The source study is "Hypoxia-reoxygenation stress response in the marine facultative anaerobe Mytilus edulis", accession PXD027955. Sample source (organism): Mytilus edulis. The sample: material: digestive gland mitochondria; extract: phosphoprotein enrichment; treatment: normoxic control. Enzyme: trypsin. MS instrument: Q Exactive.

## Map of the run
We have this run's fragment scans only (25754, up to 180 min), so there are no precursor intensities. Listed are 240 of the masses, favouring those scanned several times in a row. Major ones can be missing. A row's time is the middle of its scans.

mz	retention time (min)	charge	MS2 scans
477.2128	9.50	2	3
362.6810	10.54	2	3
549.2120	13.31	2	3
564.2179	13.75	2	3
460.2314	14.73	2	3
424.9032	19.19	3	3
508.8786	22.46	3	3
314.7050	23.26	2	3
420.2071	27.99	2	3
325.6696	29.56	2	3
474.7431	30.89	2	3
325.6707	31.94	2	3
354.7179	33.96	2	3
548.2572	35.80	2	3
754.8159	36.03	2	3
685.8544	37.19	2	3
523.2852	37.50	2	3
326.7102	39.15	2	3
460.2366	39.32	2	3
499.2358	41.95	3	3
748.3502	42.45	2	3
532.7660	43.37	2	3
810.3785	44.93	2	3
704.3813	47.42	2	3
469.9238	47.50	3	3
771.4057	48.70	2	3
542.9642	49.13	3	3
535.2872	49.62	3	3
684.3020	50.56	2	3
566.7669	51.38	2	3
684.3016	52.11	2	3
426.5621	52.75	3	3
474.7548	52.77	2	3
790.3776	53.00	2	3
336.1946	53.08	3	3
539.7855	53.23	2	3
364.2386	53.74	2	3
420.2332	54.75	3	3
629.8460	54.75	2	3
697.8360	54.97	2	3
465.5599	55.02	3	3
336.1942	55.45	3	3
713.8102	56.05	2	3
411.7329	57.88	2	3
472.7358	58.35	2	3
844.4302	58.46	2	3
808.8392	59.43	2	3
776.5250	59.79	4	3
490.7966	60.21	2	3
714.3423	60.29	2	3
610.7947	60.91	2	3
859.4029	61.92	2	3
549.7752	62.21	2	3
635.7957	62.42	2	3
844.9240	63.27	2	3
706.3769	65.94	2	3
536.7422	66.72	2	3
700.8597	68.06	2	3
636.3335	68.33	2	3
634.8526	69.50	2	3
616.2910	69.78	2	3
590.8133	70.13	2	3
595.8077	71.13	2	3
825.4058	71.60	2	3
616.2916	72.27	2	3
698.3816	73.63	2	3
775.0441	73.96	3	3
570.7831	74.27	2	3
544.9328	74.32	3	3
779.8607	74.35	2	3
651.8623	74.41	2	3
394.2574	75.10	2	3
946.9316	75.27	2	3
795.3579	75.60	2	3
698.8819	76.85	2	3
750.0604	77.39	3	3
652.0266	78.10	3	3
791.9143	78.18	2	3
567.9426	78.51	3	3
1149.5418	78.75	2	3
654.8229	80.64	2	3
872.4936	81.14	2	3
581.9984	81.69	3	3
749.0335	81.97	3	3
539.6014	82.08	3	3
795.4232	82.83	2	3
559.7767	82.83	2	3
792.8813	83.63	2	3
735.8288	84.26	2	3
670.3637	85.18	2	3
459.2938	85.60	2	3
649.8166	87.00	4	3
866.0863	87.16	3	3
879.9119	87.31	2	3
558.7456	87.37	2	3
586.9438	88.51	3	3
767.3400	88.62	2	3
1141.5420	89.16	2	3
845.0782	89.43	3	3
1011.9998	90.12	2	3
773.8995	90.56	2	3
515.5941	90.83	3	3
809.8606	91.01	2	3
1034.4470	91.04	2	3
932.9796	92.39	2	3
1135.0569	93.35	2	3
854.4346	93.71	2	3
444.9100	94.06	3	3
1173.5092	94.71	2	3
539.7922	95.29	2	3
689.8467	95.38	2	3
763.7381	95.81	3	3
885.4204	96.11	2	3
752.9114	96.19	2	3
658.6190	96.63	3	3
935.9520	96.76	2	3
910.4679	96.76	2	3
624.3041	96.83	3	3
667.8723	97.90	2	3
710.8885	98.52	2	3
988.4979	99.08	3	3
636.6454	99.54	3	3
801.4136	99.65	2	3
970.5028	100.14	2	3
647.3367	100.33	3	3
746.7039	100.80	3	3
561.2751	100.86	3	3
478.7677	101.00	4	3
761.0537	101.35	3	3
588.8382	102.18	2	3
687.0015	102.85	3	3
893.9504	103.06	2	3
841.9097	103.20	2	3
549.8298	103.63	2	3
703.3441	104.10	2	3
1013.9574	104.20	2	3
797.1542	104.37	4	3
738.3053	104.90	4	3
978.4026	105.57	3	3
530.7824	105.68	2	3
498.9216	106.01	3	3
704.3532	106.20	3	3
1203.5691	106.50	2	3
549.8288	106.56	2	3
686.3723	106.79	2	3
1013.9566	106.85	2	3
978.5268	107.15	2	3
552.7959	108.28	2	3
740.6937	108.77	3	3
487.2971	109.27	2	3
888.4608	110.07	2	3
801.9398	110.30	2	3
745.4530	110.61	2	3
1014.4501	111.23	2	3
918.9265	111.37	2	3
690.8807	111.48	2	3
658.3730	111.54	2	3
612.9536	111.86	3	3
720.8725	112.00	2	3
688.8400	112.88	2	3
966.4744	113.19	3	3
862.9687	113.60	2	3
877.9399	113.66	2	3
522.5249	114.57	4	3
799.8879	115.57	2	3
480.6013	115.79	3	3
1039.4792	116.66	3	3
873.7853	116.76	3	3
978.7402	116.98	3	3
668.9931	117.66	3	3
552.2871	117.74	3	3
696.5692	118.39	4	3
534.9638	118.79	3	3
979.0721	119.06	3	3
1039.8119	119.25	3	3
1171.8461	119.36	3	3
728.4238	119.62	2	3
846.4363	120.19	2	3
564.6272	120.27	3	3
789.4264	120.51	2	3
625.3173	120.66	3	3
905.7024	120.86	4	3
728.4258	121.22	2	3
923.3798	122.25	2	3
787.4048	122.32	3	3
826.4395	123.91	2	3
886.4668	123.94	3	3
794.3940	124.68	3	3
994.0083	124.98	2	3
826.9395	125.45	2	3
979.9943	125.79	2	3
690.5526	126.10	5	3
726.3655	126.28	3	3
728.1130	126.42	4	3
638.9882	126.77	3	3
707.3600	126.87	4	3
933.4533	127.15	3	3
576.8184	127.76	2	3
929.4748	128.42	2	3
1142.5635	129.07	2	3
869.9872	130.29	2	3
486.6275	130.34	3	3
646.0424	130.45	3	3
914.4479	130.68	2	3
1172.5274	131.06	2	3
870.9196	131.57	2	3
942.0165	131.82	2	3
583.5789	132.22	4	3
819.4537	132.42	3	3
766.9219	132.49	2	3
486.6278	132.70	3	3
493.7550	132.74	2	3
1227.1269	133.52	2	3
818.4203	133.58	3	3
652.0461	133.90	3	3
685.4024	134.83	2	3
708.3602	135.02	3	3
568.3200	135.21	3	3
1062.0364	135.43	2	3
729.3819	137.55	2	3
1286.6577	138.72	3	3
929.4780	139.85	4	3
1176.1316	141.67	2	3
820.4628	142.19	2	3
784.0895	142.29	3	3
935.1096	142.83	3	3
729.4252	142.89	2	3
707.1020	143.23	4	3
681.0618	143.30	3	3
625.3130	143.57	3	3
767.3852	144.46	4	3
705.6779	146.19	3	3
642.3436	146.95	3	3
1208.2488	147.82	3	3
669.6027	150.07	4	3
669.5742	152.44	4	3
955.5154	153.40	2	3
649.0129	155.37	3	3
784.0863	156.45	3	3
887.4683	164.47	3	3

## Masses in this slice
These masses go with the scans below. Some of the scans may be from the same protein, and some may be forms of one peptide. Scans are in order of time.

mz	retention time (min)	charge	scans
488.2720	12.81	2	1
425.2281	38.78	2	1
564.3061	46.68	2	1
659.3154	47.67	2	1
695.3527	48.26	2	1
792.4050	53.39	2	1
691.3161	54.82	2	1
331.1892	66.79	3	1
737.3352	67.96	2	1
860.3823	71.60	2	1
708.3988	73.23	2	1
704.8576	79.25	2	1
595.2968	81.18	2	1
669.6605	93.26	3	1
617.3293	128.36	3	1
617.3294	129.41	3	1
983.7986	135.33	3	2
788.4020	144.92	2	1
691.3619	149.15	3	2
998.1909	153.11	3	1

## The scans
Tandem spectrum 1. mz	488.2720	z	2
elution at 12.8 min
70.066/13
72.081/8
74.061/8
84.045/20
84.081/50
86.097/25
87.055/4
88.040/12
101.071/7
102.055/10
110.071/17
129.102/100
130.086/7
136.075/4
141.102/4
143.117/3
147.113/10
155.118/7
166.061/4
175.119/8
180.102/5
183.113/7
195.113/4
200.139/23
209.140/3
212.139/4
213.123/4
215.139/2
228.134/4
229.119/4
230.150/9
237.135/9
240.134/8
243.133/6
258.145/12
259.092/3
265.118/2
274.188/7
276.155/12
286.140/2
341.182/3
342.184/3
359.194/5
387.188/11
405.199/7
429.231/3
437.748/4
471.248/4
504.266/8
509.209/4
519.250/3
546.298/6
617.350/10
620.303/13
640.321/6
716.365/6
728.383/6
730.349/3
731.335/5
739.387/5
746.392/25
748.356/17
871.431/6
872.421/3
Top candidate: TKELVEEK
Match confidence: confident
Peaks accounted for:
70.066/13 ?
72.081/8 imm. V
74.061/8 a1
84.045/20 imm. E-H2O
84.081/50 imm. K-NH3
86.097/25 imm. L/I
87.055/4 ?
88.040/12 ?
101.071/7 ?
102.055/10 imm. E
110.071/17 ?
129.102/100 y1-H2O
130.086/7 y1-NH3
136.075/4 ?
141.102/4 ?
143.117/3 ?
147.113/10 y1
155.118/7 ?
166.061/4 ?
175.119/8 ?
180.102/5 ?
183.113/7 ?
195.113/4 ?
200.139/23 ?
209.140/3 ?
212.139/4 b2-H2O
213.123/4 b2-NH3
215.139/2 ?
228.134/4 ?
229.119/4 ?
230.150/9 b2
237.135/9 ?
240.134/8 ?
243.133/6 ?
258.145/12 y2-H2O
259.092/3 ?
265.118/2 ?
274.188/7 ?
276.155/12 y2
286.140/2 ?
341.182/3 b3-H2O
342.184/3 b6-NH3(2+)
359.194/5 b3
387.188/11 y3-H2O
405.199/7 y3
429.231/3 y7-NH3(2+)
437.748/4 y7(2+)
471.248/4 internal-ELVE
504.266/8 y4
509.209/4 ?
519.250/3 ?
546.298/6 ?
617.350/10 y5
620.303/13 ?
640.321/6 ?
716.365/6 ?
728.383/6 y6-H2O
730.349/3 ?
731.335/5 ?
739.387/5 ?
746.392/25 y6
748.356/17 ?
871.431/6 ?
872.421/3 ?

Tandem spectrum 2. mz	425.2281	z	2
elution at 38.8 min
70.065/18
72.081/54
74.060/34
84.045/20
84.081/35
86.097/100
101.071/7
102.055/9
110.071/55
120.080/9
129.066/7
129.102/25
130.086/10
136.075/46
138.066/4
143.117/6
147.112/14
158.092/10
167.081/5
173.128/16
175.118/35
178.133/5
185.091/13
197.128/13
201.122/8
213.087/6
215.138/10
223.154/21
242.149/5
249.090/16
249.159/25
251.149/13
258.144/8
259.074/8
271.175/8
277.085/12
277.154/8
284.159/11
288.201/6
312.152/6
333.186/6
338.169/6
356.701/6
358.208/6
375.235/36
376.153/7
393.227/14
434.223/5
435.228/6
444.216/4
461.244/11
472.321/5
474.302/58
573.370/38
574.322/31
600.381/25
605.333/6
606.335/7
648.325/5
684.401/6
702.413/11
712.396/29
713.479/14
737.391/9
Top candidate: M(+15.99)EVVSIR
Match confidence: confident
Peaks accounted for:
70.065/18 ?
72.081/54 imm. V
74.060/34 ?
84.045/20 imm. E-H2O
84.081/35 ?
86.097/100 imm. L/I
101.071/7 ?
102.055/9 imm. E
110.071/55 ?
120.080/9 ?
129.066/7 ?
129.102/25 ?
130.086/10 ?
136.075/46 ?
138.066/4 ?
143.117/6 ?
147.112/14 ?
158.092/10 y1-NH3
167.081/5 ?
173.128/16 ?
175.118/35 y1
178.133/5 ?
185.091/13 ?
197.128/13 ?
201.122/8 ?
213.087/6 b2-CH4SO
215.138/10 ?
223.154/21 ?
242.149/5 ?
249.090/16 a2
249.159/25 ?
251.149/13 ?
258.144/8 ?
259.074/8 b2-H2O
271.175/8 y2-NH3
277.085/12 b2
277.154/8 ?
284.159/11 ?
288.201/6 y2
312.152/6 b3-CH4SO
333.186/6 ?
338.169/6 ?
356.701/6 ?
358.208/6 y3-NH3
375.235/36 y3
376.153/7 b3
393.227/14 precursor-CH4SO(2+)
434.223/5 ?
435.228/6 ?
444.216/4 ?
461.244/11 ?
472.321/5 ?
474.302/58 y4
573.370/38 y5
574.322/31 ?
600.381/25 ?
605.333/6 ?
606.335/7 ?
648.325/5 ?
684.401/6 y6-H2O
702.413/11 y6
712.396/29 ?
713.479/14 ?
737.391/9 ?

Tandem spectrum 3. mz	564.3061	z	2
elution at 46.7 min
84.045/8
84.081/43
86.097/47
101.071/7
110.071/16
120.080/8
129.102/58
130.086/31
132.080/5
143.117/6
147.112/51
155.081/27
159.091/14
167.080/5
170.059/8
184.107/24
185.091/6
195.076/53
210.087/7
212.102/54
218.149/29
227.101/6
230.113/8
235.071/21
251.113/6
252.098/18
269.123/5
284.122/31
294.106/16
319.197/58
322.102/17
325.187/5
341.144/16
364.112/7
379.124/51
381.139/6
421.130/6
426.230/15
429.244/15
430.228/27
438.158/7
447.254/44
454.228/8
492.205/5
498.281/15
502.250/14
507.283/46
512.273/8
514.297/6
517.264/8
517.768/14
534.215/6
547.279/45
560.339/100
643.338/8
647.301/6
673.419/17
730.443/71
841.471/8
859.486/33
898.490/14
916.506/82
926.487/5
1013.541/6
Top candidate: NPGEGIIQTAK
Match confidence: confident
Peaks accounted for:
84.045/8 imm. E-H2O
84.081/43 imm. K-NH3
86.097/47 imm. L/I
101.071/7 imm. Q
110.071/16 ?
120.080/8 ?
129.102/58 y1-H2O
130.086/31 y1-NH3
132.080/5 ?
143.117/6 ?
147.112/51 y1
155.081/27 internal-PG
159.091/14 ?
167.080/5 ?
170.059/8 ?
184.107/24 a2
185.091/6 ?
195.076/53 b2-NH3
210.087/7 ?
212.102/54 b2
218.149/29 y2
227.101/6 ?
230.113/8 internal-QT
235.071/21 ?
251.113/6 b3-H2O
252.098/18 b3-NH3
269.123/5 b3
284.122/31 internal-PGE
294.106/16 ?
319.197/58 y3
322.102/17 ?
325.187/5 ?
341.144/16 internal-PGEG
364.112/7 ?
379.124/51 ?
381.139/6 b4-NH3
421.130/6 ?
426.230/15 ?
429.244/15 y4-H2O
430.228/27 y4-NH3
438.158/7 b5-NH3
447.254/44 y4
454.228/8 internal-PGEGI
492.205/5 ?
498.281/15 y10-H2O(2+)
502.250/14 ?
507.283/46 y10(2+)
512.273/8 ?
514.297/6 ?
517.264/8 ?
517.768/14 ?
534.215/6 ?
547.279/45 ?
560.339/100 y5
643.338/8 ?
647.301/6 ?
673.419/17 y6
730.443/71 y7
841.471/8 y8-H2O
859.486/33 y8
898.490/14 y9-H2O
916.506/82 y9
926.487/5 ?
1013.541/6 ?

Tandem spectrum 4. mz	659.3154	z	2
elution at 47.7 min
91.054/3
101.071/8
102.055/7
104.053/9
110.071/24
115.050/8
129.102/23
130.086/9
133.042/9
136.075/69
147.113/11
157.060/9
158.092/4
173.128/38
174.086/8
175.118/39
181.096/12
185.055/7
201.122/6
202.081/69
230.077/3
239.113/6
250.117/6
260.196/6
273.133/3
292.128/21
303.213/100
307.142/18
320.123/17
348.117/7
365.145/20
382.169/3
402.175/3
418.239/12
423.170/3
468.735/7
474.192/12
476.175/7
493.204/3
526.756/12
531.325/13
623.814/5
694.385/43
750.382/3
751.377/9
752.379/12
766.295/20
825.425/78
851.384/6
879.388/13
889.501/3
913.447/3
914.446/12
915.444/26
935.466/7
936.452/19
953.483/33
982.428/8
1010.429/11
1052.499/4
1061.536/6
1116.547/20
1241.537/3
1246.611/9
Top candidate: SNYQMYIDKR
Match confidence: confident
Peaks accounted for:
91.054/3 ?
101.071/8 imm. Q
102.055/7 ?
104.053/9 imm. M
110.071/24 ?
115.050/8 ?
129.102/23 ?
130.086/9 ?
133.042/9 ?
136.075/69 imm. Y
147.113/11 ?
157.060/9 ?
158.092/4 y1-NH3
173.128/38 ?
174.086/8 a2
175.118/39 y1
181.096/12 ?
185.055/7 b2-NH3
201.122/6 ?
202.081/69 b2
230.077/3 ?
239.113/6 ?
250.117/6 ?
260.196/6 ?
273.133/3 ?
292.128/21 internal-YQ
303.213/100 y2
307.142/18 ?
320.123/17 ?
348.117/7 b3-NH3
365.145/20 b3
382.169/3 ?
402.175/3 ?
418.239/12 y3
423.170/3 internal-YQM
468.735/7 y7-NH3(2+)
474.192/12 ?
476.175/7 b4-NH3
493.204/3 b4
526.756/12 ?
531.325/13 y4
623.814/5 ?
694.385/43 y5
750.382/3 ?
751.377/9 ?
752.379/12 ?
766.295/20 ?
825.425/78 y6
851.384/6 ?
879.388/13 ?
889.501/3 ?
913.447/3 ?
914.446/12 ?
915.444/26 ?
935.466/7 y7-H2O
936.452/19 y7-NH3
953.483/33 y7
982.428/8 ?
1010.429/11 ?
1052.499/4 ?
1061.536/6 ?
1116.547/20 y8
1241.537/3 ?
1246.611/9 ?

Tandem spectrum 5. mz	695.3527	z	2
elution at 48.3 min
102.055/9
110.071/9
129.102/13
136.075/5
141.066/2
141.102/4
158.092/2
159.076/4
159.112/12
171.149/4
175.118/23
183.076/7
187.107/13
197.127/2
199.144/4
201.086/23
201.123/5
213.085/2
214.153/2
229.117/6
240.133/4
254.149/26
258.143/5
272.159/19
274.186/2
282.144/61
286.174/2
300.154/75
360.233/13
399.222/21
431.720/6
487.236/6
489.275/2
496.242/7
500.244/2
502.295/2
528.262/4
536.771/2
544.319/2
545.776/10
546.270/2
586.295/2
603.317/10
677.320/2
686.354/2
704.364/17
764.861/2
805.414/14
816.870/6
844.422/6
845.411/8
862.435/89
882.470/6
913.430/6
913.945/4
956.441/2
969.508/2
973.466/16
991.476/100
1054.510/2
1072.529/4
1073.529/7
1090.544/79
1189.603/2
Top candidate: (+42.01)-ASVVEGTTNEGKR
Match confidence: confident
Peaks accounted for:
102.055/9 imm. E
110.071/9 ?
129.102/13 ?
136.075/5 ?
141.066/2 internal-GT-H2O
141.102/4 ?
158.092/2 y1-NH3
159.076/4 internal-GT
159.112/12 internal-SV-CO
171.149/4 internal-VV-CO
175.118/23 y1
183.076/7 b2-H2O
187.107/13 internal-SV
197.127/2 ?
199.144/4 internal-VV
201.086/23 b2
201.123/5 internal-VE-CO
213.085/2 ?
214.153/2 ?
229.117/6 internal-VE
240.133/4 ?
254.149/26 ?
258.143/5 ?
272.159/19 a3
274.186/2 ?
282.144/61 b3-H2O
286.174/2 internal-SVV
300.154/75 b3
360.233/13 y3
399.222/21 b4
431.720/6 y8(2+)
487.236/6 y9-H2O(2+)
489.275/2 y4
496.242/7 y9(2+)
500.244/2 ?
502.295/2 ?
528.262/4 b5
536.771/2 y10-H2O(2+)
544.319/2 ?
545.776/10 y10(2+)
546.270/2 ?
586.295/2 y5-NH3
603.317/10 y5
677.320/2 ?
686.354/2 ?
704.364/17 y6
764.861/2 ?
805.414/14 y7
816.870/6 ?
844.422/6 y8-H2O
845.411/8 y8-NH3
862.435/89 y8
882.470/6 ?
913.430/6 ?
913.945/4 ?
956.441/2 ?
969.508/2 ?
973.466/16 y9-H2O
991.476/100 y9
1054.510/2 ?
1072.529/4 y10-H2O
1073.529/7 ?
1090.544/79 y10
1189.603/2 y11

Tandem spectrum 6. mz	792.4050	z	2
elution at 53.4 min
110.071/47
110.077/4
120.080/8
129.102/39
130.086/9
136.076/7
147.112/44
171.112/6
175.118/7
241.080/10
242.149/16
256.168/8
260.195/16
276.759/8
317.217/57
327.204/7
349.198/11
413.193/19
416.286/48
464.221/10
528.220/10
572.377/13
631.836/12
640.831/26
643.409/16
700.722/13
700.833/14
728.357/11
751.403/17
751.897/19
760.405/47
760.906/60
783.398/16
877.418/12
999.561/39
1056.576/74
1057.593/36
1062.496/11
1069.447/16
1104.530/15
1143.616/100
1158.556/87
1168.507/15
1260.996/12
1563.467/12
Top candidate: VGM(+15.99)HSGPC(+57.02)VAGVVGLK
Match confidence: confident
Peaks accounted for:
110.071/47 imm. H
110.077/4 ?
120.080/8 ?
129.102/39 a2
130.086/9 y1-NH3
136.076/7 ?
147.112/44 y1
171.112/6 internal-VA
175.118/7 ?
241.080/10 ?
242.149/16 ?
256.168/8 ?
260.195/16 y2
276.759/8 ?
317.217/57 y3
327.204/7 internal-VAGV
349.198/11 ?
413.193/19 ?
416.286/48 y4
464.221/10 b5-CH4SO
528.220/10 b5
572.377/13 y6
631.836/12 y13-H2O(2+)
640.831/26 y13(2+)
643.409/16 y7
700.722/13 ?
700.833/14 ?
728.357/11 ?
751.403/17 ?
751.897/19 ?
760.405/47 precursor-CH4SO(2+)
760.906/60 precursor-CH4SO(2+) iso1
783.398/16 precursor-H2O(2+)
877.418/12 ?
999.561/39 y10
1056.576/74 y11
1057.593/36 ?
1062.496/11 ?
1069.447/16 b11
1104.530/15 ?
1143.616/100 y12
1158.556/87 ?
1168.507/15 b12
1260.996/12 ?
1563.467/12 ?

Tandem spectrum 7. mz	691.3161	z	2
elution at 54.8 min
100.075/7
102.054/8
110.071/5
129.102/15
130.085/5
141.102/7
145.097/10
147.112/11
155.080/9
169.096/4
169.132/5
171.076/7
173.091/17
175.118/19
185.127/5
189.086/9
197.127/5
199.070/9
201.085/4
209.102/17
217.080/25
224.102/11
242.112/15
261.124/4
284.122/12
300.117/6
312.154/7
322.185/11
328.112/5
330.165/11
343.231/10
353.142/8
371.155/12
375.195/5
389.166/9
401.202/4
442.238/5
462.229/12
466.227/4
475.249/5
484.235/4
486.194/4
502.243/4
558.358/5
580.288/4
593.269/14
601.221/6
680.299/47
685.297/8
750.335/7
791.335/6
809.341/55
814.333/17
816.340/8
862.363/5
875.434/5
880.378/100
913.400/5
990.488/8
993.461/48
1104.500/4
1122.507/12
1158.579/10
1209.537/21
Top candidate: ATSELAESMSAER
Match confidence: confident
Peaks accounted for:
100.075/7 ?
102.054/8 imm. E
110.071/5 ?
129.102/15 ?
130.085/5 ?
141.102/7 ?
145.097/10 a2
147.112/11 ?
155.080/9 b2-H2O
169.096/4 ?
169.132/5 ?
171.076/7 internal-TS-H2O
173.091/17 b2
175.118/19 y1
185.127/5 internal-LA
189.086/9 internal-TS
197.127/5 ?
199.070/9 internal-SE-H2O
201.085/4 internal-AE
209.102/17 ?
217.080/25 internal-SE
224.102/11 ?
242.112/15 b3-H2O
261.124/4 ?
284.122/12 ?
300.117/6 ?
312.154/7 internal-SEL-H2O
322.185/11 ?
328.112/5 ?
330.165/11 internal-SEL
343.231/10 ?
353.142/8 ?
371.155/12 b4-H2O
375.195/5 y3
389.166/9 b4
401.202/4 internal-SELA
442.238/5 ?
462.229/12 y4
466.227/4 ?
475.249/5 ?
484.235/4 b5-H2O
486.194/4 ?
502.243/4 b5
558.358/5 ?
580.288/4 ?
593.269/14 y5
601.221/6 ?
680.299/47 y6
685.297/8 ?
750.335/7 ?
791.335/6 y7-H2O
809.341/55 y7
814.333/17 ?
816.340/8 ?
862.363/5 y8-H2O
875.434/5 ?
880.378/100 y8
913.400/5 ?
990.488/8 ?
993.461/48 y9
1104.500/4 y10-H2O
1122.507/12 y10
1158.579/10 ?
1209.537/21 y11

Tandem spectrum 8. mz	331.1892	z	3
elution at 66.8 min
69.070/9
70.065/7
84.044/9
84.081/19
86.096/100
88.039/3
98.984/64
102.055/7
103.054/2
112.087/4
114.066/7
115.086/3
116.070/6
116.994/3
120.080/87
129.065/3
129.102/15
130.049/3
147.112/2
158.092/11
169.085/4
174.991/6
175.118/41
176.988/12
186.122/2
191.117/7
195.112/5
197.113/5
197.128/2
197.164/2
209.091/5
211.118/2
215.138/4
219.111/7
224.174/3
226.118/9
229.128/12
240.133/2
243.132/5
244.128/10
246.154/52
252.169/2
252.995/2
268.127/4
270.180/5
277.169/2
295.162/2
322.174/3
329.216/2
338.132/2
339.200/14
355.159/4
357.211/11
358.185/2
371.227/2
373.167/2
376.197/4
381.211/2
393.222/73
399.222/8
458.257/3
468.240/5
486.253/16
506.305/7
Top candidate: DKLEIFAR
Match confidence: confident
Peaks accounted for:
69.070/9 ?
70.065/7 ?
84.044/9 imm. E-H2O
84.081/19 imm. K-NH3
86.096/100 imm. L/I
88.039/3 a1
98.984/64 ?
102.055/7 imm. E
103.054/2 ?
112.087/4 imm. R-NH3
114.066/7 ?
115.086/3 ?
116.070/6 ?
116.994/3 ?
120.080/87 imm. F
129.065/3 ?
129.102/15 ?
130.049/3 ?
147.112/2 ?
158.092/11 y1-NH3
169.085/4 ?
174.991/6 ?
175.118/41 y1
176.988/12 ?
186.122/2 ?
191.117/7 internal-FA-CO
195.112/5 ?
197.113/5 y3(2+)
197.128/2 ?
197.164/2 ?
209.091/5 ?
211.118/2 ?
215.138/4 internal-LE-CO
219.111/7 internal-FA
224.174/3 ?
226.118/9 b2-H2O
229.128/12 y2-NH3
240.133/2 ?
243.132/5 internal-LE
244.128/10 b2
246.154/52 y2
252.169/2 ?
252.995/2 ?
268.127/4 ?
270.180/5 ?
277.169/2 ?
295.162/2 ?
322.174/3 ?
329.216/2 a3
338.132/2 ?
339.200/14 b3-H2O
355.159/4 ?
357.211/11 b3
358.185/2 ?
371.227/2 internal-KLE
373.167/2 ?
376.197/4 y3-NH3
381.211/2 ?
393.222/73 y3
399.222/8 ?
458.257/3 a4
468.240/5 b4-H2O
486.253/16 b4
506.305/7 y4

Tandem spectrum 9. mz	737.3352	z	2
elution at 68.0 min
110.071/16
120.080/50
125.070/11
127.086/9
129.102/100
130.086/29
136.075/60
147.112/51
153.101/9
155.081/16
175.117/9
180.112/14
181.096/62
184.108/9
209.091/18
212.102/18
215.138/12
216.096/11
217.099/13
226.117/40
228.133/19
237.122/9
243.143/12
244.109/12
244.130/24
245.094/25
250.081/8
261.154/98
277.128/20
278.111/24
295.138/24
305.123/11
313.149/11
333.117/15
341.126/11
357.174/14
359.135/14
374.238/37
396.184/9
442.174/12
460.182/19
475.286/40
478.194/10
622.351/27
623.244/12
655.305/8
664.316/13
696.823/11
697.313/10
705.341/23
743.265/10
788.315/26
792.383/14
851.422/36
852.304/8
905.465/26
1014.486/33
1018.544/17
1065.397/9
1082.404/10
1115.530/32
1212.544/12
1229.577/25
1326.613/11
Top candidate: M(+15.99)PNTYNDFTLNK
Match confidence: confident
Peaks accounted for:
110.071/16 ?
120.080/50 imm. F
125.070/11 ?
127.086/9 ?
129.102/100 y1-H2O
130.086/29 y1-NH3
136.075/60 imm. Y
147.112/51 y1
153.101/9 ?
155.081/16 ?
175.117/9 ?
180.112/14 ?
181.096/62 b2-CH4SO
184.108/9 internal-PN-CO
209.091/18 ?
212.102/18 internal-PN
215.138/12 internal-TL
216.096/11 internal-NT
217.099/13 a2
226.117/40 ?
228.133/19 internal-LN
237.122/9 ?
243.143/12 y2-H2O
244.109/12 ?
244.130/24 y2-NH3
245.094/25 b2
250.081/8 ?
261.154/98 y2
277.128/20 ?
278.111/24 internal-YN
295.138/24 b3-CH4SO
305.123/11 ?
313.149/11 internal-PNT
333.117/15 ?
341.126/11 b3-H2O
357.174/14 ?
359.135/14 b3
374.238/37 y3
396.184/9 b4-CH4SO
442.174/12 b4-H2O
460.182/19 b4
475.286/40 y4
478.194/10 internal-NDFT
622.351/27 y5
623.244/12 b5
655.305/8 y11-NH3(2+)
664.316/13 ?
696.823/11 ?
697.313/10 ?
705.341/23 ?
743.265/10 ?
788.315/26 b7-CH4SO
792.383/14 ?
851.422/36 y7
852.304/8 b7
905.465/26 ?
1014.486/33 y8
1018.544/17 ?
1065.397/9 ?
1082.404/10 ?
1115.530/32 y9
1212.544/12 y10-NH3
1229.577/25 y10
1326.613/11 y11

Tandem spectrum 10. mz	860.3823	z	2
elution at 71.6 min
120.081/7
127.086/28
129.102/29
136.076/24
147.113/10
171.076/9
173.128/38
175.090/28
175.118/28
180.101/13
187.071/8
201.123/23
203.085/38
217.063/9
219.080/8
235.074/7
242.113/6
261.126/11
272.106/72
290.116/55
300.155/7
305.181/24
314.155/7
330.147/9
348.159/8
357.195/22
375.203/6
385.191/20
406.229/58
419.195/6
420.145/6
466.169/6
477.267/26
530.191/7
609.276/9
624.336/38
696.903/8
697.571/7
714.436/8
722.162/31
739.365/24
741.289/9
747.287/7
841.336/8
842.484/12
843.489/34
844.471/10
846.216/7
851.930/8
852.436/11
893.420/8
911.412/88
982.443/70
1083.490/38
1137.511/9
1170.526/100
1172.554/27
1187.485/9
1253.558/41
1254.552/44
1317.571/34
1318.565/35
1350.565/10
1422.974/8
Top candidate: AMSIM(+15.99)STAGDDFATSAK
Match confidence: confident
Peaks accounted for:
120.081/7 imm. F
127.086/28 ?
129.102/29 y1-H2O
136.076/24 ?
147.113/10 y1
171.076/9 ?
173.128/38 ?
175.090/28 a2
175.118/28 ?
180.101/13 ?
187.071/8 ?
201.123/23 y2-NH3
203.085/38 b2
217.063/9 internal-M(+15.99)S-H2O
219.080/8 internal-MS
235.074/7 internal-M(+15.99)S
242.113/6 ?
261.126/11 internal-IM(+15.99)
272.106/72 b3-H2O
290.116/55 b3
300.155/7 ?
305.181/24 y3
314.155/7 ?
330.147/9 internal-SIM(+15.99)-H2O
348.159/8 internal-SIM(+15.99)
357.195/22 ?
375.203/6 ?
385.191/20 b4-H2O
406.229/58 y4
419.195/6 ?
420.145/6 ?
466.169/6 ?
477.267/26 y5
530.191/7 ?
609.276/9 ?
624.336/38 y6
696.903/8 ?
697.571/7 ?
714.436/8 ?
722.162/31 ?
739.365/24 y7
741.289/9 ?
747.287/7 ?
841.336/8 ?
842.484/12 ?
843.489/34 ?
844.471/10 ?
846.216/7 ?
851.930/8 ?
852.436/11 ?
893.420/8 ?
911.412/88 y9
982.443/70 y10
1083.490/38 y11
1137.511/9 ?
1170.526/100 y12
1172.554/27 ?
1187.485/9 ?
1253.558/41 y13-CH4SO
1254.552/44 y13-CH4SO iso1
1317.571/34 y13
1318.565/35 y13 iso1
1350.565/10 ?
1422.974/8 ?

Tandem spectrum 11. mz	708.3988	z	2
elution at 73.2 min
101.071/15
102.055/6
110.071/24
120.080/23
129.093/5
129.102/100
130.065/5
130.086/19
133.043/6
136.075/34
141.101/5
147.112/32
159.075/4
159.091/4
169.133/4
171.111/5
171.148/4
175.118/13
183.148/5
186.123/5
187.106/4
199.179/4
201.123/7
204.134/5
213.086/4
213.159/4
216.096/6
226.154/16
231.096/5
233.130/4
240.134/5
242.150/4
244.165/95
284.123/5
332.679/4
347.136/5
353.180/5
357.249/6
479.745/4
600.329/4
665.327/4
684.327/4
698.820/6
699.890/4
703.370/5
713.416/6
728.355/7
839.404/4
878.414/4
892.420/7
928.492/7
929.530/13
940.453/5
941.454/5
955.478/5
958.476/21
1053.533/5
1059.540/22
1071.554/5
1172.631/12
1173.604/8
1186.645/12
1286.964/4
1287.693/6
Top candidate: KTEQLISQMLPK
Match confidence: confident
Peaks accounted for:
101.071/15 imm. Q
102.055/6 imm. E
110.071/24 ?
120.080/23 ?
129.093/5 ?
129.102/100 y1-H2O
130.065/5 ?
130.086/19 y1-NH3
133.043/6 ?
136.075/34 ?
141.101/5 ?
147.112/32 y1
159.075/4 ?
159.091/4 ?
169.133/4 ?
171.111/5 ?
171.148/4 ?
175.118/13 ?
183.148/5 ?
186.123/5 ?
187.106/4 ?
199.179/4 ?
201.123/7 ?
204.134/5 ?
213.086/4 ?
213.159/4 ?
216.096/6 ?
226.154/16 y2-H2O
231.096/5 ?
233.130/4 ?
240.134/5 ?
242.150/4 ?
244.165/95 y2
284.123/5 ?
332.679/4 ?
347.136/5 internal-SQM
353.180/5 ?
357.249/6 y3
479.745/4 ?
600.329/4 b5
665.327/4 ?
684.327/4 ?
698.820/6 ?
699.890/4 precursor-NH3(2+)
703.370/5 y6
713.416/6 b6
728.355/7 ?
839.404/4 ?
878.414/4 ?
892.420/7 ?
928.492/7 ?
929.530/13 ?
940.453/5 ?
941.454/5 ?
955.478/5 ?
958.476/21 ?
1053.533/5 ?
1059.540/22 b9
1071.554/5 ?
1172.631/12 b10
1173.604/8 ?
1186.645/12 y10
1286.964/4 ?
1287.693/6 y11

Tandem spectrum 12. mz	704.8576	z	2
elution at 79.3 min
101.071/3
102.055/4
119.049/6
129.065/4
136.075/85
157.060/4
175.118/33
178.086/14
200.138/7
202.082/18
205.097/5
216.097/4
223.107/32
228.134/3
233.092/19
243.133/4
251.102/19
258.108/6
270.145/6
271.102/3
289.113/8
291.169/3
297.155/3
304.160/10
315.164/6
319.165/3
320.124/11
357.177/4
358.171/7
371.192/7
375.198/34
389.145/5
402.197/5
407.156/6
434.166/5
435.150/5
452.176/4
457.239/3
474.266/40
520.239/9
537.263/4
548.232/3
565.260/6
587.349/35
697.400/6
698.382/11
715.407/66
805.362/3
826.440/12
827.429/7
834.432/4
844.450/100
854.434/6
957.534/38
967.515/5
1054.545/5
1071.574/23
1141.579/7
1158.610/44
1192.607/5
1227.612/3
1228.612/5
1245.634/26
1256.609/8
Top candidate: YSSNLEQIVAER
Match confidence: confident
Peaks accounted for:
101.071/3 imm. Q
102.055/4 imm. E
119.049/6 ?
129.065/4 ?
136.075/85 imm. Y
157.060/4 ?
175.118/33 y1
178.086/14 ?
200.138/7 internal-NL-CO
202.082/18 internal-SN
205.097/5 ?
216.097/4 ?
223.107/32 a2
228.134/3 internal-NL
233.092/19 b2-H2O
243.133/4 internal-LE
251.102/19 b2
258.108/6 internal-EQ
270.145/6 ?
271.102/3 internal-SSN-H2O
289.113/8 internal-SSN
291.169/3 ?
297.155/3 internal-SNL-H2O
304.160/10 y2
315.164/6 internal-SNL
319.165/3 ?
320.124/11 b3-H2O
357.177/4 internal-NLE
358.171/7 y3-NH3
371.192/7 internal-LEQ
375.198/34 y3
389.145/5 ?
402.197/5 internal-SSNL
407.156/6 ?
434.166/5 b4-H2O
435.150/5 b4-NH3
452.176/4 b4
457.239/3 y4-NH3
474.266/40 y4
520.239/9 ?
537.263/4 a5
548.232/3 b5-NH3
565.260/6 b5
587.349/35 y5
697.400/6 y6-H2O
698.382/11 y6-NH3
715.407/66 y6
805.362/3 ?
826.440/12 y7-H2O
827.429/7 y7-NH3
834.432/4 ?
844.450/100 y7
854.434/6 ?
957.534/38 y8
967.515/5 ?
1054.545/5 y9-NH3
1071.574/23 y9
1141.579/7 y10-NH3
1158.610/44 y10
1192.607/5 ?
1227.612/3 ?
1228.612/5 y11-NH3
1245.634/26 y11
1256.609/8 ?

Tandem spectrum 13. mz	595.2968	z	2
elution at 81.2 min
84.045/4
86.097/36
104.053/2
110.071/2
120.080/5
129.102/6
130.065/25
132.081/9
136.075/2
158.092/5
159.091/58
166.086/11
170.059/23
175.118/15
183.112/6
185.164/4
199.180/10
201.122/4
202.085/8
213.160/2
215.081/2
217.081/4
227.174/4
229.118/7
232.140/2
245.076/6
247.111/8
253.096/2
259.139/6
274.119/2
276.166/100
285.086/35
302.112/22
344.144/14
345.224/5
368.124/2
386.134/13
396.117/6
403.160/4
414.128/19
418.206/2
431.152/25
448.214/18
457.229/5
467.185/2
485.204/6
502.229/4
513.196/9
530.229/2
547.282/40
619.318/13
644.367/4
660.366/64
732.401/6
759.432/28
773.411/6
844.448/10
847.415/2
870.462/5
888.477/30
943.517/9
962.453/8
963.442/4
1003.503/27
Top candidate: WDEVIVGDTR
Match confidence: confident
Peaks accounted for:
84.045/4 imm. E-H2O
86.097/36 imm. L/I
104.053/2 ?
110.071/2 ?
120.080/5 ?
129.102/6 ?
130.065/25 ?
132.081/9 ?
136.075/2 ?
158.092/5 y1-NH3
159.091/58 imm. W
166.086/11 ?
170.059/23 ?
175.118/15 y1
183.112/6 ?
185.164/4 internal-VI-CO
199.180/10 ?
201.122/4 internal-EV-CO
202.085/8 ?
213.160/2 internal-VI
215.081/2 ?
217.081/4 internal-DT
227.174/4 ?
229.118/7 internal-EV
232.140/2 ?
245.076/6 internal-DE
247.111/8 ?
253.096/2 ?
259.139/6 y2-NH3
274.119/2 a2
276.166/100 y2
285.086/35 ?
302.112/22 b2
344.144/14 internal-DEV
345.224/5 ?
368.124/2 ?
386.134/13 ?
396.117/6 ?
403.160/4 a3
414.128/19 ?
418.206/2 ?
431.152/25 b3
448.214/18 y4
457.229/5 internal-DEVI
467.185/2 ?
485.204/6 ?
502.229/4 ?
513.196/9 ?
530.229/2 ?
547.282/40 y5
619.318/13 ?
644.367/4 ?
660.366/64 y6
732.401/6 ?
759.432/28 y7
773.411/6 ?
844.448/10 ?
847.415/2 ?
870.462/5 y8-H2O
888.477/30 y8
943.517/9 ?
962.453/8 ?
963.442/4 ?
1003.503/27 y9
Further peaks fit a co-eluting peptide: VM(+15.99)VAEALDIGR, 2+, precursor 595.32. Ions: y2 232.140, b2 247.111, y3 345.224, y6 644.367, y7 773.411, y8 844.448, y9 943.517

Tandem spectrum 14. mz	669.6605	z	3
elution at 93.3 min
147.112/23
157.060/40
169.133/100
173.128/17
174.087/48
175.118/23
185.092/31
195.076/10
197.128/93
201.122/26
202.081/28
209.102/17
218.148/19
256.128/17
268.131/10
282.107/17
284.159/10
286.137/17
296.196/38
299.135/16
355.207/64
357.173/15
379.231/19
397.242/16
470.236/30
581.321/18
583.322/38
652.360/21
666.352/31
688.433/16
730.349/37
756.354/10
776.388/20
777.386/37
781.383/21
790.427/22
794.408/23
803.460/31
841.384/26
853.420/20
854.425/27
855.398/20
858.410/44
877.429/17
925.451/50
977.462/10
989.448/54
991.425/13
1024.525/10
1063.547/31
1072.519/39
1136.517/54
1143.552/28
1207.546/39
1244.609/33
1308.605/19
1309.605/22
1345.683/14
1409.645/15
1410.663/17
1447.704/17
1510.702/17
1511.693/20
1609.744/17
Top candidate: NSPVVTTTAFMQM(+15.99)LDHAK
Match confidence: confident
Peaks accounted for:
147.112/23 y1
157.060/40 ?
169.133/100 ?
173.128/17 ?
174.087/48 a2
175.118/23 ?
185.092/31 ?
195.076/10 ?
197.128/93 ?
201.122/26 y2-NH3
202.081/28 b2
209.102/17 ?
218.148/19 y2
256.128/17 ?
268.131/10 ?
282.107/17 b3-NH3
284.159/10 internal-SPV
286.137/17 ?
296.196/38 internal-PVV
299.135/16 b3
355.207/64 y3
357.173/15 y6-NH3(2+)
379.231/19 ?
397.242/16 internal-PVVT
470.236/30 y4
581.321/18 ?
583.322/38 y5
652.360/21 ?
666.352/31 y6-CH4SO
688.433/16 ?
730.349/37 y6
756.354/10 ?
776.388/20 ?
777.386/37 ?
781.383/21 ?
790.427/22 ?
794.408/23 y7-CH4SO
803.460/31 ?
841.384/26 y7-NH3
853.420/20 ?
854.425/27 b9-NH3
855.398/20 ?
858.410/44 y7
877.429/17 ?
925.451/50 y8-CH4SO
977.462/10 ?
989.448/54 y8
991.425/13 ?
1024.525/10 ?
1063.547/31 ?
1072.519/39 y9-CH4SO
1136.517/54 y9
1143.552/28 y10-CH4SO
1207.546/39 y10
1244.609/33 y11-CH4SO
1308.605/19 y11
1309.605/22 y11 iso1
1345.683/14 ?
1409.645/15 y12
1410.663/17 ?
1447.704/17 ?
1510.702/17 y13
1511.693/20 y13 iso1
1609.744/17 y14

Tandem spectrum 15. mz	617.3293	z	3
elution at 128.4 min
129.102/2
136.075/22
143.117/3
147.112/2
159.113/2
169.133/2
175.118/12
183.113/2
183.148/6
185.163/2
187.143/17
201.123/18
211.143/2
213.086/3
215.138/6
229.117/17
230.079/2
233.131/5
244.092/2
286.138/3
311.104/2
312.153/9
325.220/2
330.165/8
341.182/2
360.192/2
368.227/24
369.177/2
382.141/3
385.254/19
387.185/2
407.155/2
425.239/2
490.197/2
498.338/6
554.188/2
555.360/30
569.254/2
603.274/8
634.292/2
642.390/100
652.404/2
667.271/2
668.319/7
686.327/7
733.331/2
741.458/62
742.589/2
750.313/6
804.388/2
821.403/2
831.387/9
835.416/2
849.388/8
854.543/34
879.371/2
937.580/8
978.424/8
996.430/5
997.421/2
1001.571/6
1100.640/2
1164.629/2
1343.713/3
Top candidate: VETIGDAYM(+15.99)IVSGLPIR
Match confidence: confident
Peaks accounted for:
129.102/2 ?
136.075/22 imm. Y
143.117/3 ?
147.112/2 ?
159.113/2 ?
169.133/2 ?
175.118/12 y1
183.113/2 ?
183.148/6 internal-LP-CO
185.163/2 ?
187.143/17 internal-TI-CO
201.123/18 a2
211.143/2 internal-LP
213.086/3 ?
215.138/6 internal-TI
229.117/17 b2
230.079/2 ?
233.131/5 ?
244.092/2 internal-GDA
286.138/3 internal-IGD
311.104/2 internal-YM(+15.99)
312.153/9 b3-H2O
325.220/2 ?
330.165/8 b3
341.182/2 ?
360.192/2 internal-M(+15.99)IV
368.227/24 y3-NH3
369.177/2 ?
382.141/3 internal-AYM(+15.99)
385.254/19 y3
387.185/2 internal-TIGD
407.155/2 internal-GDAY
425.239/2 b4-H2O
490.197/2 ?
498.338/6 y4
554.188/2 ?
555.360/30 y5
569.254/2 ?
603.274/8 ?
634.292/2 ?
642.390/100 y6
652.404/2 ?
667.271/2 ?
668.319/7 b7-H2O
686.327/7 b7
733.331/2 ?
741.458/62 y7
742.589/2 ?
750.313/6 ?
804.388/2 ?
821.403/2 a8
831.387/9 b8-H2O
835.416/2 ?
849.388/8 b8
854.543/34 y8
879.371/2 ?
937.580/8 y9-CH4SO
978.424/8 b9-H2O
996.430/5 b9
997.421/2 ?
1001.571/6 y9
1100.640/2 y10-CH4SO
1164.629/2 y10
1343.713/3 ?

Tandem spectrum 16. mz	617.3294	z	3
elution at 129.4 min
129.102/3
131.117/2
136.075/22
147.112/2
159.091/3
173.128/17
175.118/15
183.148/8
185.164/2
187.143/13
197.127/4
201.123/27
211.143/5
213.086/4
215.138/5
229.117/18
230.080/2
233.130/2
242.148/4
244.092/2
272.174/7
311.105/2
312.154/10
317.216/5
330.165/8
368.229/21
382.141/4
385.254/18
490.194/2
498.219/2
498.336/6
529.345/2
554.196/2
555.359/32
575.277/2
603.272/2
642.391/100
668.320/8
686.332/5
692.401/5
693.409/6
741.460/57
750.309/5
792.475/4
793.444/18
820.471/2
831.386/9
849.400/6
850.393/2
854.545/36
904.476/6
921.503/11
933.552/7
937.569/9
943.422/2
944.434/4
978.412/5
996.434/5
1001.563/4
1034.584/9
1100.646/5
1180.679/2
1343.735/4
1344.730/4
The same precursor as scan 15. Shared peaks include that scan's b9, y1, y3, y4, y5, y6, y7 and y8.
Top candidate: VETIGDAYM(+15.99)IVSGLPIR
Match confidence: confident
Peaks accounted for:
129.102/3 ?
131.117/2 ?
136.075/22 imm. Y
147.112/2 ?
159.091/3 ?
173.128/17 ?
175.118/15 y1
183.148/8 internal-LP-CO
185.164/2 ?
187.143/13 internal-TI-CO
197.127/4 internal-TI-H2O
201.123/27 a2
211.143/5 internal-LP
213.086/4 ?
215.138/5 internal-TI
229.117/18 b2
230.080/2 ?
233.130/2 ?
242.148/4 ?
244.092/2 internal-GDA
272.174/7 ?
311.105/2 internal-YM(+15.99)
312.154/10 b3-H2O
317.216/5 ?
330.165/8 b3
368.229/21 y3-NH3
382.141/4 internal-AYM(+15.99)
385.254/18 y3
490.194/2 ?
498.219/2 ?
498.336/6 y4
529.345/2 ?
554.196/2 ?
555.359/32 y5
575.277/2 ?
603.272/2 ?
642.391/100 y6
668.320/8 b7-H2O
686.332/5 b7
692.401/5 ?
693.409/6 ?
741.460/57 y7
750.309/5 ?
792.475/4 ?
793.444/18 ?
820.471/2 ?
831.386/9 b8-H2O
849.400/6 b8
850.393/2 ?
854.545/36 y8
904.476/6 ?
921.503/11 ?
933.552/7 ?
937.569/9 ?
943.422/2 ?
944.434/4 ?
978.412/5 b9-H2O
996.434/5 b9
1001.563/4 ?
1034.584/9 ?
1100.646/5 y10-CH4SO
1180.679/2 ?
1343.735/4 y13-CH4SO
1344.730/4 y13-CH4SO iso1

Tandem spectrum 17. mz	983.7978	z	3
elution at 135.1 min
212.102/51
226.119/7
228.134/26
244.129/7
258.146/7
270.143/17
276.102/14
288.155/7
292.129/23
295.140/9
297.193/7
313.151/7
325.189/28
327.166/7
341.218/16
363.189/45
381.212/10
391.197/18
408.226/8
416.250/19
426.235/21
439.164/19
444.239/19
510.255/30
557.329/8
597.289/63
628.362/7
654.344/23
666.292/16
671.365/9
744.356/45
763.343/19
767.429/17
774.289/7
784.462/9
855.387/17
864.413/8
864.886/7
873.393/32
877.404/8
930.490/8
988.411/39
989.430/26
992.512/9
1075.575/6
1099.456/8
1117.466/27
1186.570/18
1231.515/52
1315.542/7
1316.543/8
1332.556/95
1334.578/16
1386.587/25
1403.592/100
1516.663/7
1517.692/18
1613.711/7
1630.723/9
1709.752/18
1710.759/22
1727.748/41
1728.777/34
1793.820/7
Top candidate: GVSSLLNLYQM(+15.99)PNIATNEDEFSFSEK
Match confidence: confident
Peaks accounted for:
212.102/51 internal-PN
226.119/7 b3-H2O
228.134/26 internal-LN
244.129/7 b3
258.146/7 y2-H2O
270.143/17 internal-SSL-H2O
276.102/14 internal-QM(+15.99)
288.155/7 internal-SSL
292.129/23 internal-YQ
295.140/9 ?
297.193/7 ?
313.151/7 b4-H2O
325.189/28 internal-PNI
327.166/7 ?
341.218/16 internal-LLN
363.189/45 y3
381.212/10 ?
391.197/18 internal-NLY
408.226/8 ?
416.250/19 a5
426.235/21 b5-H2O
439.164/19 internal-YQM(+15.99)
444.239/19 b5
510.255/30 y4
557.329/8 b6
597.289/63 y5
628.362/7 ?
654.344/23 b7-NH3
666.292/16 ?
671.365/9 b7
744.356/45 y6
763.343/19 ?
767.429/17 b8-NH3
774.289/7 ?
784.462/9 b8
855.387/17 y7-H2O
864.413/8 ?
864.886/7 ?
873.393/32 y7
877.404/8 ?
930.490/8 b9-NH3
988.411/39 y8
989.430/26 ?
992.512/9 ?
1075.575/6 b10
1099.456/8 y9-H2O
1117.466/27 y9
1186.570/18 ?
1231.515/52 y10
1315.542/7 y11-NH3
1316.543/8 y11-NH3 iso1
1332.556/95 y11
1334.578/16 ?
1386.587/25 y12-NH3
1403.592/100 y12
1516.663/7 y13
1517.692/18 ?
1613.711/7 y14-NH3
1630.723/9 y14
1709.752/18 y15-H2O
1710.759/22 y15-NH3
1727.748/41 y15
1728.777/34 ?
1793.820/7 ?

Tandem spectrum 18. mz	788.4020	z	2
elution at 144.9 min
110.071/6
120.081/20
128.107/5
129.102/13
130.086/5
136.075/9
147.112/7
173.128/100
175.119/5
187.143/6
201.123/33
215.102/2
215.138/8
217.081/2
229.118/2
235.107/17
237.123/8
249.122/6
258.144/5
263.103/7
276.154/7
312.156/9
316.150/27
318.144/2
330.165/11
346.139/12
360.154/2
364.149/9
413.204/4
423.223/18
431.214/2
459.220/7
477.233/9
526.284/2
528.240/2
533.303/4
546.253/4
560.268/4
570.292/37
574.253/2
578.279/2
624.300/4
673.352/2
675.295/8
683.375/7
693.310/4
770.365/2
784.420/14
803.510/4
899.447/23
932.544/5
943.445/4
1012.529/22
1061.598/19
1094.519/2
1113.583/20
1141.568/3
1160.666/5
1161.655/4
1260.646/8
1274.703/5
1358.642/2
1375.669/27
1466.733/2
Top candidate: TVDFTIDTIFFEK
Match confidence: confident
Peaks accounted for:
110.071/6 ?
120.081/20 imm. F
128.107/5 ?
129.102/13 y1-H2O
130.086/5 y1-NH3
136.075/9 ?
147.112/7 y1
173.128/100 a2
175.119/5 ?
187.143/6 internal-TI-CO
201.123/33 b2
215.102/2 internal-VD
215.138/8 internal-TI
217.081/2 internal-DT
229.118/2 internal-ID
235.107/17 internal-DF-CO
237.123/8 ?
249.122/6 internal-FT
258.144/5 y2-H2O
263.103/7 internal-DF
276.154/7 y2
312.156/9 internal-TID-H2O
316.150/27 b3
318.144/2 ?
330.165/11 internal-TID
346.139/12 internal-DFT-H2O
360.154/2 ?
364.149/9 internal-DFT
413.204/4 ?
423.223/18 y3
431.214/2 internal-TIDT
459.220/7 ?
477.233/9 internal-DFTI
526.284/2 ?
528.240/2 ?
533.303/4 ?
546.253/4 b5-H2O
560.268/4 ?
570.292/37 y4
574.253/2 ?
578.279/2 ?
624.300/4 ?
673.352/2 ?
675.295/8 ?
683.375/7 y5
693.310/4 ?
770.365/2 ?
784.420/14 y6
803.510/4 ?
899.447/23 y7
932.544/5 ?
943.445/4 ?
1012.529/22 y8
1061.598/19 ?
1094.519/2 ?
1113.583/20 y9
1141.568/3 ?
1160.666/5 ?
1161.655/4 ?
1260.646/8 y10
1274.703/5 ?
1358.642/2 y11-NH3
1375.669/27 y11
1466.733/2 ?

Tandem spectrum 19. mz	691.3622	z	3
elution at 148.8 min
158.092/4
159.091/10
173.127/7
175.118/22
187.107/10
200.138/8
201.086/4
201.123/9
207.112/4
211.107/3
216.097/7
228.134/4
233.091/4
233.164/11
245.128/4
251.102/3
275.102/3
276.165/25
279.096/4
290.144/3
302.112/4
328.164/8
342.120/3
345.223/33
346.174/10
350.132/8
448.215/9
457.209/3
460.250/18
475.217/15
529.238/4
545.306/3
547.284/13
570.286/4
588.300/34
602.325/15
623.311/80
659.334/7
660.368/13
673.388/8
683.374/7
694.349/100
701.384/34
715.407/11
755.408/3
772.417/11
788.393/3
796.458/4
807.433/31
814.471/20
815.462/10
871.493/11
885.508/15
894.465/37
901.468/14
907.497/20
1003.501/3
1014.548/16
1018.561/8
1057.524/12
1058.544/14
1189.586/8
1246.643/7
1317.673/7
Against scan 13, this peptide measures about 882.49 Da heavier. Recurring here: that scan's y1, y2, y4, y5, y6 and y9.
Top candidate: NLDWLIKWDEVIVGDTR
Match confidence: confident
Peaks accounted for:
158.092/4 y1-NH3
159.091/10 imm. W
173.127/7 ?
175.118/22 y1
187.107/10 ?
200.138/8 a2
201.086/4 ?
201.123/9 ?
207.112/4 ?
211.107/3 b2-NH3
216.097/7 y4-NH3(2+)
228.134/4 b2
233.091/4 ?
233.164/11 ?
245.128/4 ?
251.102/3 ?
275.102/3 ?
276.165/25 y2
279.096/4 ?
290.144/3 ?
302.112/4 ?
328.164/8 ?
342.120/3 ?
345.223/33 ?
346.174/10 ?
350.132/8 ?
448.215/9 y4
457.209/3 ?
460.250/18 ?
475.217/15 ?
529.238/4 b4
545.306/3 ?
547.284/13 y5
570.286/4 ?
588.300/34 ?
602.325/15 ?
623.311/80 ?
659.334/7 y11(2+)
660.368/13 y6
673.388/8 ?
683.374/7 ?
694.349/100 ?
701.384/34 ?
715.407/11 ?
755.408/3 b6
772.417/11 y13(2+)
788.393/3 ?
796.458/4 ?
807.433/31 ?
814.471/20 ?
815.462/10 ?
871.493/11 ?
885.508/15 ?
894.465/37 ?
901.468/14 ?
907.497/20 ?
1003.501/3 y9
1014.548/16 ?
1018.561/8 ?
1057.524/12 ?
1058.544/14 ?
1189.586/8 y10
1246.643/7 ?
1317.673/7 y11
Further peaks fit a co-eluting peptide: LPFTEILAEYSLAYDAVR, 3+, precursor 691.03. Ions: y3 345.223, y4 460.250, b5 588.300, y5 623.311, y6 694.349, b6 701.384, y7 807.433, b7 814.471, b8 885.508, y8 894.465, b9 1014.548, y9 1057.524

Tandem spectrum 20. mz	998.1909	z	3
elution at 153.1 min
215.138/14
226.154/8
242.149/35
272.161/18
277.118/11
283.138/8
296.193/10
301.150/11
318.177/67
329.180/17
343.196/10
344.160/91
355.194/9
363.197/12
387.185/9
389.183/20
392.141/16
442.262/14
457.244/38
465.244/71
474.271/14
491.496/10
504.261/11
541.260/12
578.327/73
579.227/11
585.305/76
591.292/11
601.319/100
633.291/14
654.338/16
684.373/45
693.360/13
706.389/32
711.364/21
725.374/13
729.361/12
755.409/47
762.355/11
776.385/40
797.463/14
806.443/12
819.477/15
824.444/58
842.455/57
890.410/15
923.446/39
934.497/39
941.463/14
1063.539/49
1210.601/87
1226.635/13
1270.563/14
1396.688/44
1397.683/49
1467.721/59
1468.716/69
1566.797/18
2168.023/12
Top candidate: VATGIDATLPVM(+15.99)LQVAWFEDLQLFNGK
Match confidence: confident
Peaks accounted for:
215.138/14 internal-TL
226.154/8 ?
242.149/35 internal-LQ
272.161/18 b3
277.118/11 internal-FE
283.138/8 ?
296.193/10 ?
301.150/11 y3-NH3
318.177/67 y3
329.180/17 b4
343.196/10 internal-ATGI
344.160/91 internal-PVM(+15.99)
355.194/9 ?
363.197/12 ?
387.185/9 internal-TGID
389.183/20 internal-M(+15.99)LQ
392.141/16 internal-FED
442.262/14 b5
457.244/38 internal-LPVM(+15.99)
465.244/71 y4
474.271/14 ?
491.496/10 ?
504.261/11 internal-VAWF
541.260/12 ?
578.327/73 y5
579.227/11 ?
585.305/76 internal-PVM(+15.99)LQ
591.292/11 ?
601.319/100 ?
633.291/14 ?
654.338/16 ?
684.373/45 internal-PVM(+15.99)LQV
693.360/13 ?
706.389/32 y6
711.364/21 b8-H2O
725.374/13 y12-H2O(2+)
729.361/12 ?
755.409/47 ?
762.355/11 ?
776.385/40 ?
797.463/14 ?
806.443/12 ?
819.477/15 y7
824.444/58 b9-H2O
842.455/57 b9
890.410/15 ?
923.446/39 ?
934.497/39 y8
941.463/14 ?
1063.539/49 y9
1210.601/87 y10
1226.635/13 ?
1270.563/14 ?
1396.688/44 y11
1397.683/49 y11 iso1
1467.721/59 y12
1468.716/69 y12 iso1
1566.797/18 y13
2168.023/12 ?

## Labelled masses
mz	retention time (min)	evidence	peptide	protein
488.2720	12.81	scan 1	TKELVEEK	Guanylate cyclase (A0A8S3RGD5)
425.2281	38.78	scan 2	M(+15.99)EVVSIR	Guanylate cyclase (A0A8S3RGD5)
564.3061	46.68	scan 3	NPGEGIIQTAK	UspA domain-containing protein (A0A8S3QZ01)
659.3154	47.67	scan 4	SNYQMYIDKR	Guanylate cyclase (A0A8S3RGD5)
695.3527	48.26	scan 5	(+42.01)-ASVVEGTTNEGKR	UspA domain-containing protein (A0A8S3QZ01)
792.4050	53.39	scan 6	VGM(+15.99)HSGPC(+57.02)VAGVVGLK	Guanylate cyclase (A0A8S3RGD5)
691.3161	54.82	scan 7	ATSELAESMSAER	UspA domain-containing protein (A0A8S3QZ01)
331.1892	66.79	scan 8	DKLEIFAR	UspA domain-containing protein (A0A8S3QZ01)
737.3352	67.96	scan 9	M(+15.99)PNTYNDFTLNK	Guanylate cyclase (A0A8S3RGD5)
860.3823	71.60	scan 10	AMSIM(+15.99)STAGDDFATSAK	Guanylate cyclase (A0A8S3RGD5)
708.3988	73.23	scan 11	KTEQLISQMLPK	Guanylate cyclase (A0A8S3RGD5)
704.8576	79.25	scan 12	YSSNLEQIVAER	Guanylate cyclase (A0A8S3RGD5)
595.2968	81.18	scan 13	WDEVIVGDTR	Guanylate cyclase (A0A8S3RGD5)
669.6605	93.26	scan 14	NSPVVTTTAFMQM(+15.99)LDHAK	Guanylate cyclase (A0A8S3RGD5)
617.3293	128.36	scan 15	VETIGDAYM(+15.99)IVSGLPIR	Guanylate cyclase (A0A8S3RGD5)
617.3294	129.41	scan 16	VETIGDAYM(+15.99)IVSGLPIR	Guanylate cyclase (A0A8S3RGD5)
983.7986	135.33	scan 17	GVSSLLNLYQM(+15.99)PNIATNEDEFSFSEK	Guanylate cyclase (A0A8S3RGD5)
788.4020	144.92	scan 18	TVDFTIDTIFFEK	Guanylate cyclase (A0A8S3RGD5)
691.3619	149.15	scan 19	NLDWLIKWDEVIVGDTR	Guanylate cyclase (A0A8S3RGD5)
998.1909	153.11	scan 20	VATGIDATLPVM(+15.99)LQVAWFEDLQLFNGK	Guanylate cyclase (A0A8S3RGD5)

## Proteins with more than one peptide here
- Scans 1, 2, 4, 6, 9, 10, 11, 12, 13, 14, 15, 16, 17, 18, 19 and 20: 15 peptides of Guanylate cyclase (MEDL_20073, A0A8S3RGD5). These scans cover residues 232-258, 282-291, 327-338, 470-487, 508-533, 570-582, 1045-1078, 1108-1114, 1383-1402, 1404-1415, 1480-1496 and 1533-1548 of its 1636 residues.
- Scans 3, 5, 7 and 8: 4 peptides of UspA domain-containing protein (MEDL_14595, A0A8S3QZ01). These scans cover residues 2-14, 70-82, 87-94 and 112-122 of its 166 residues.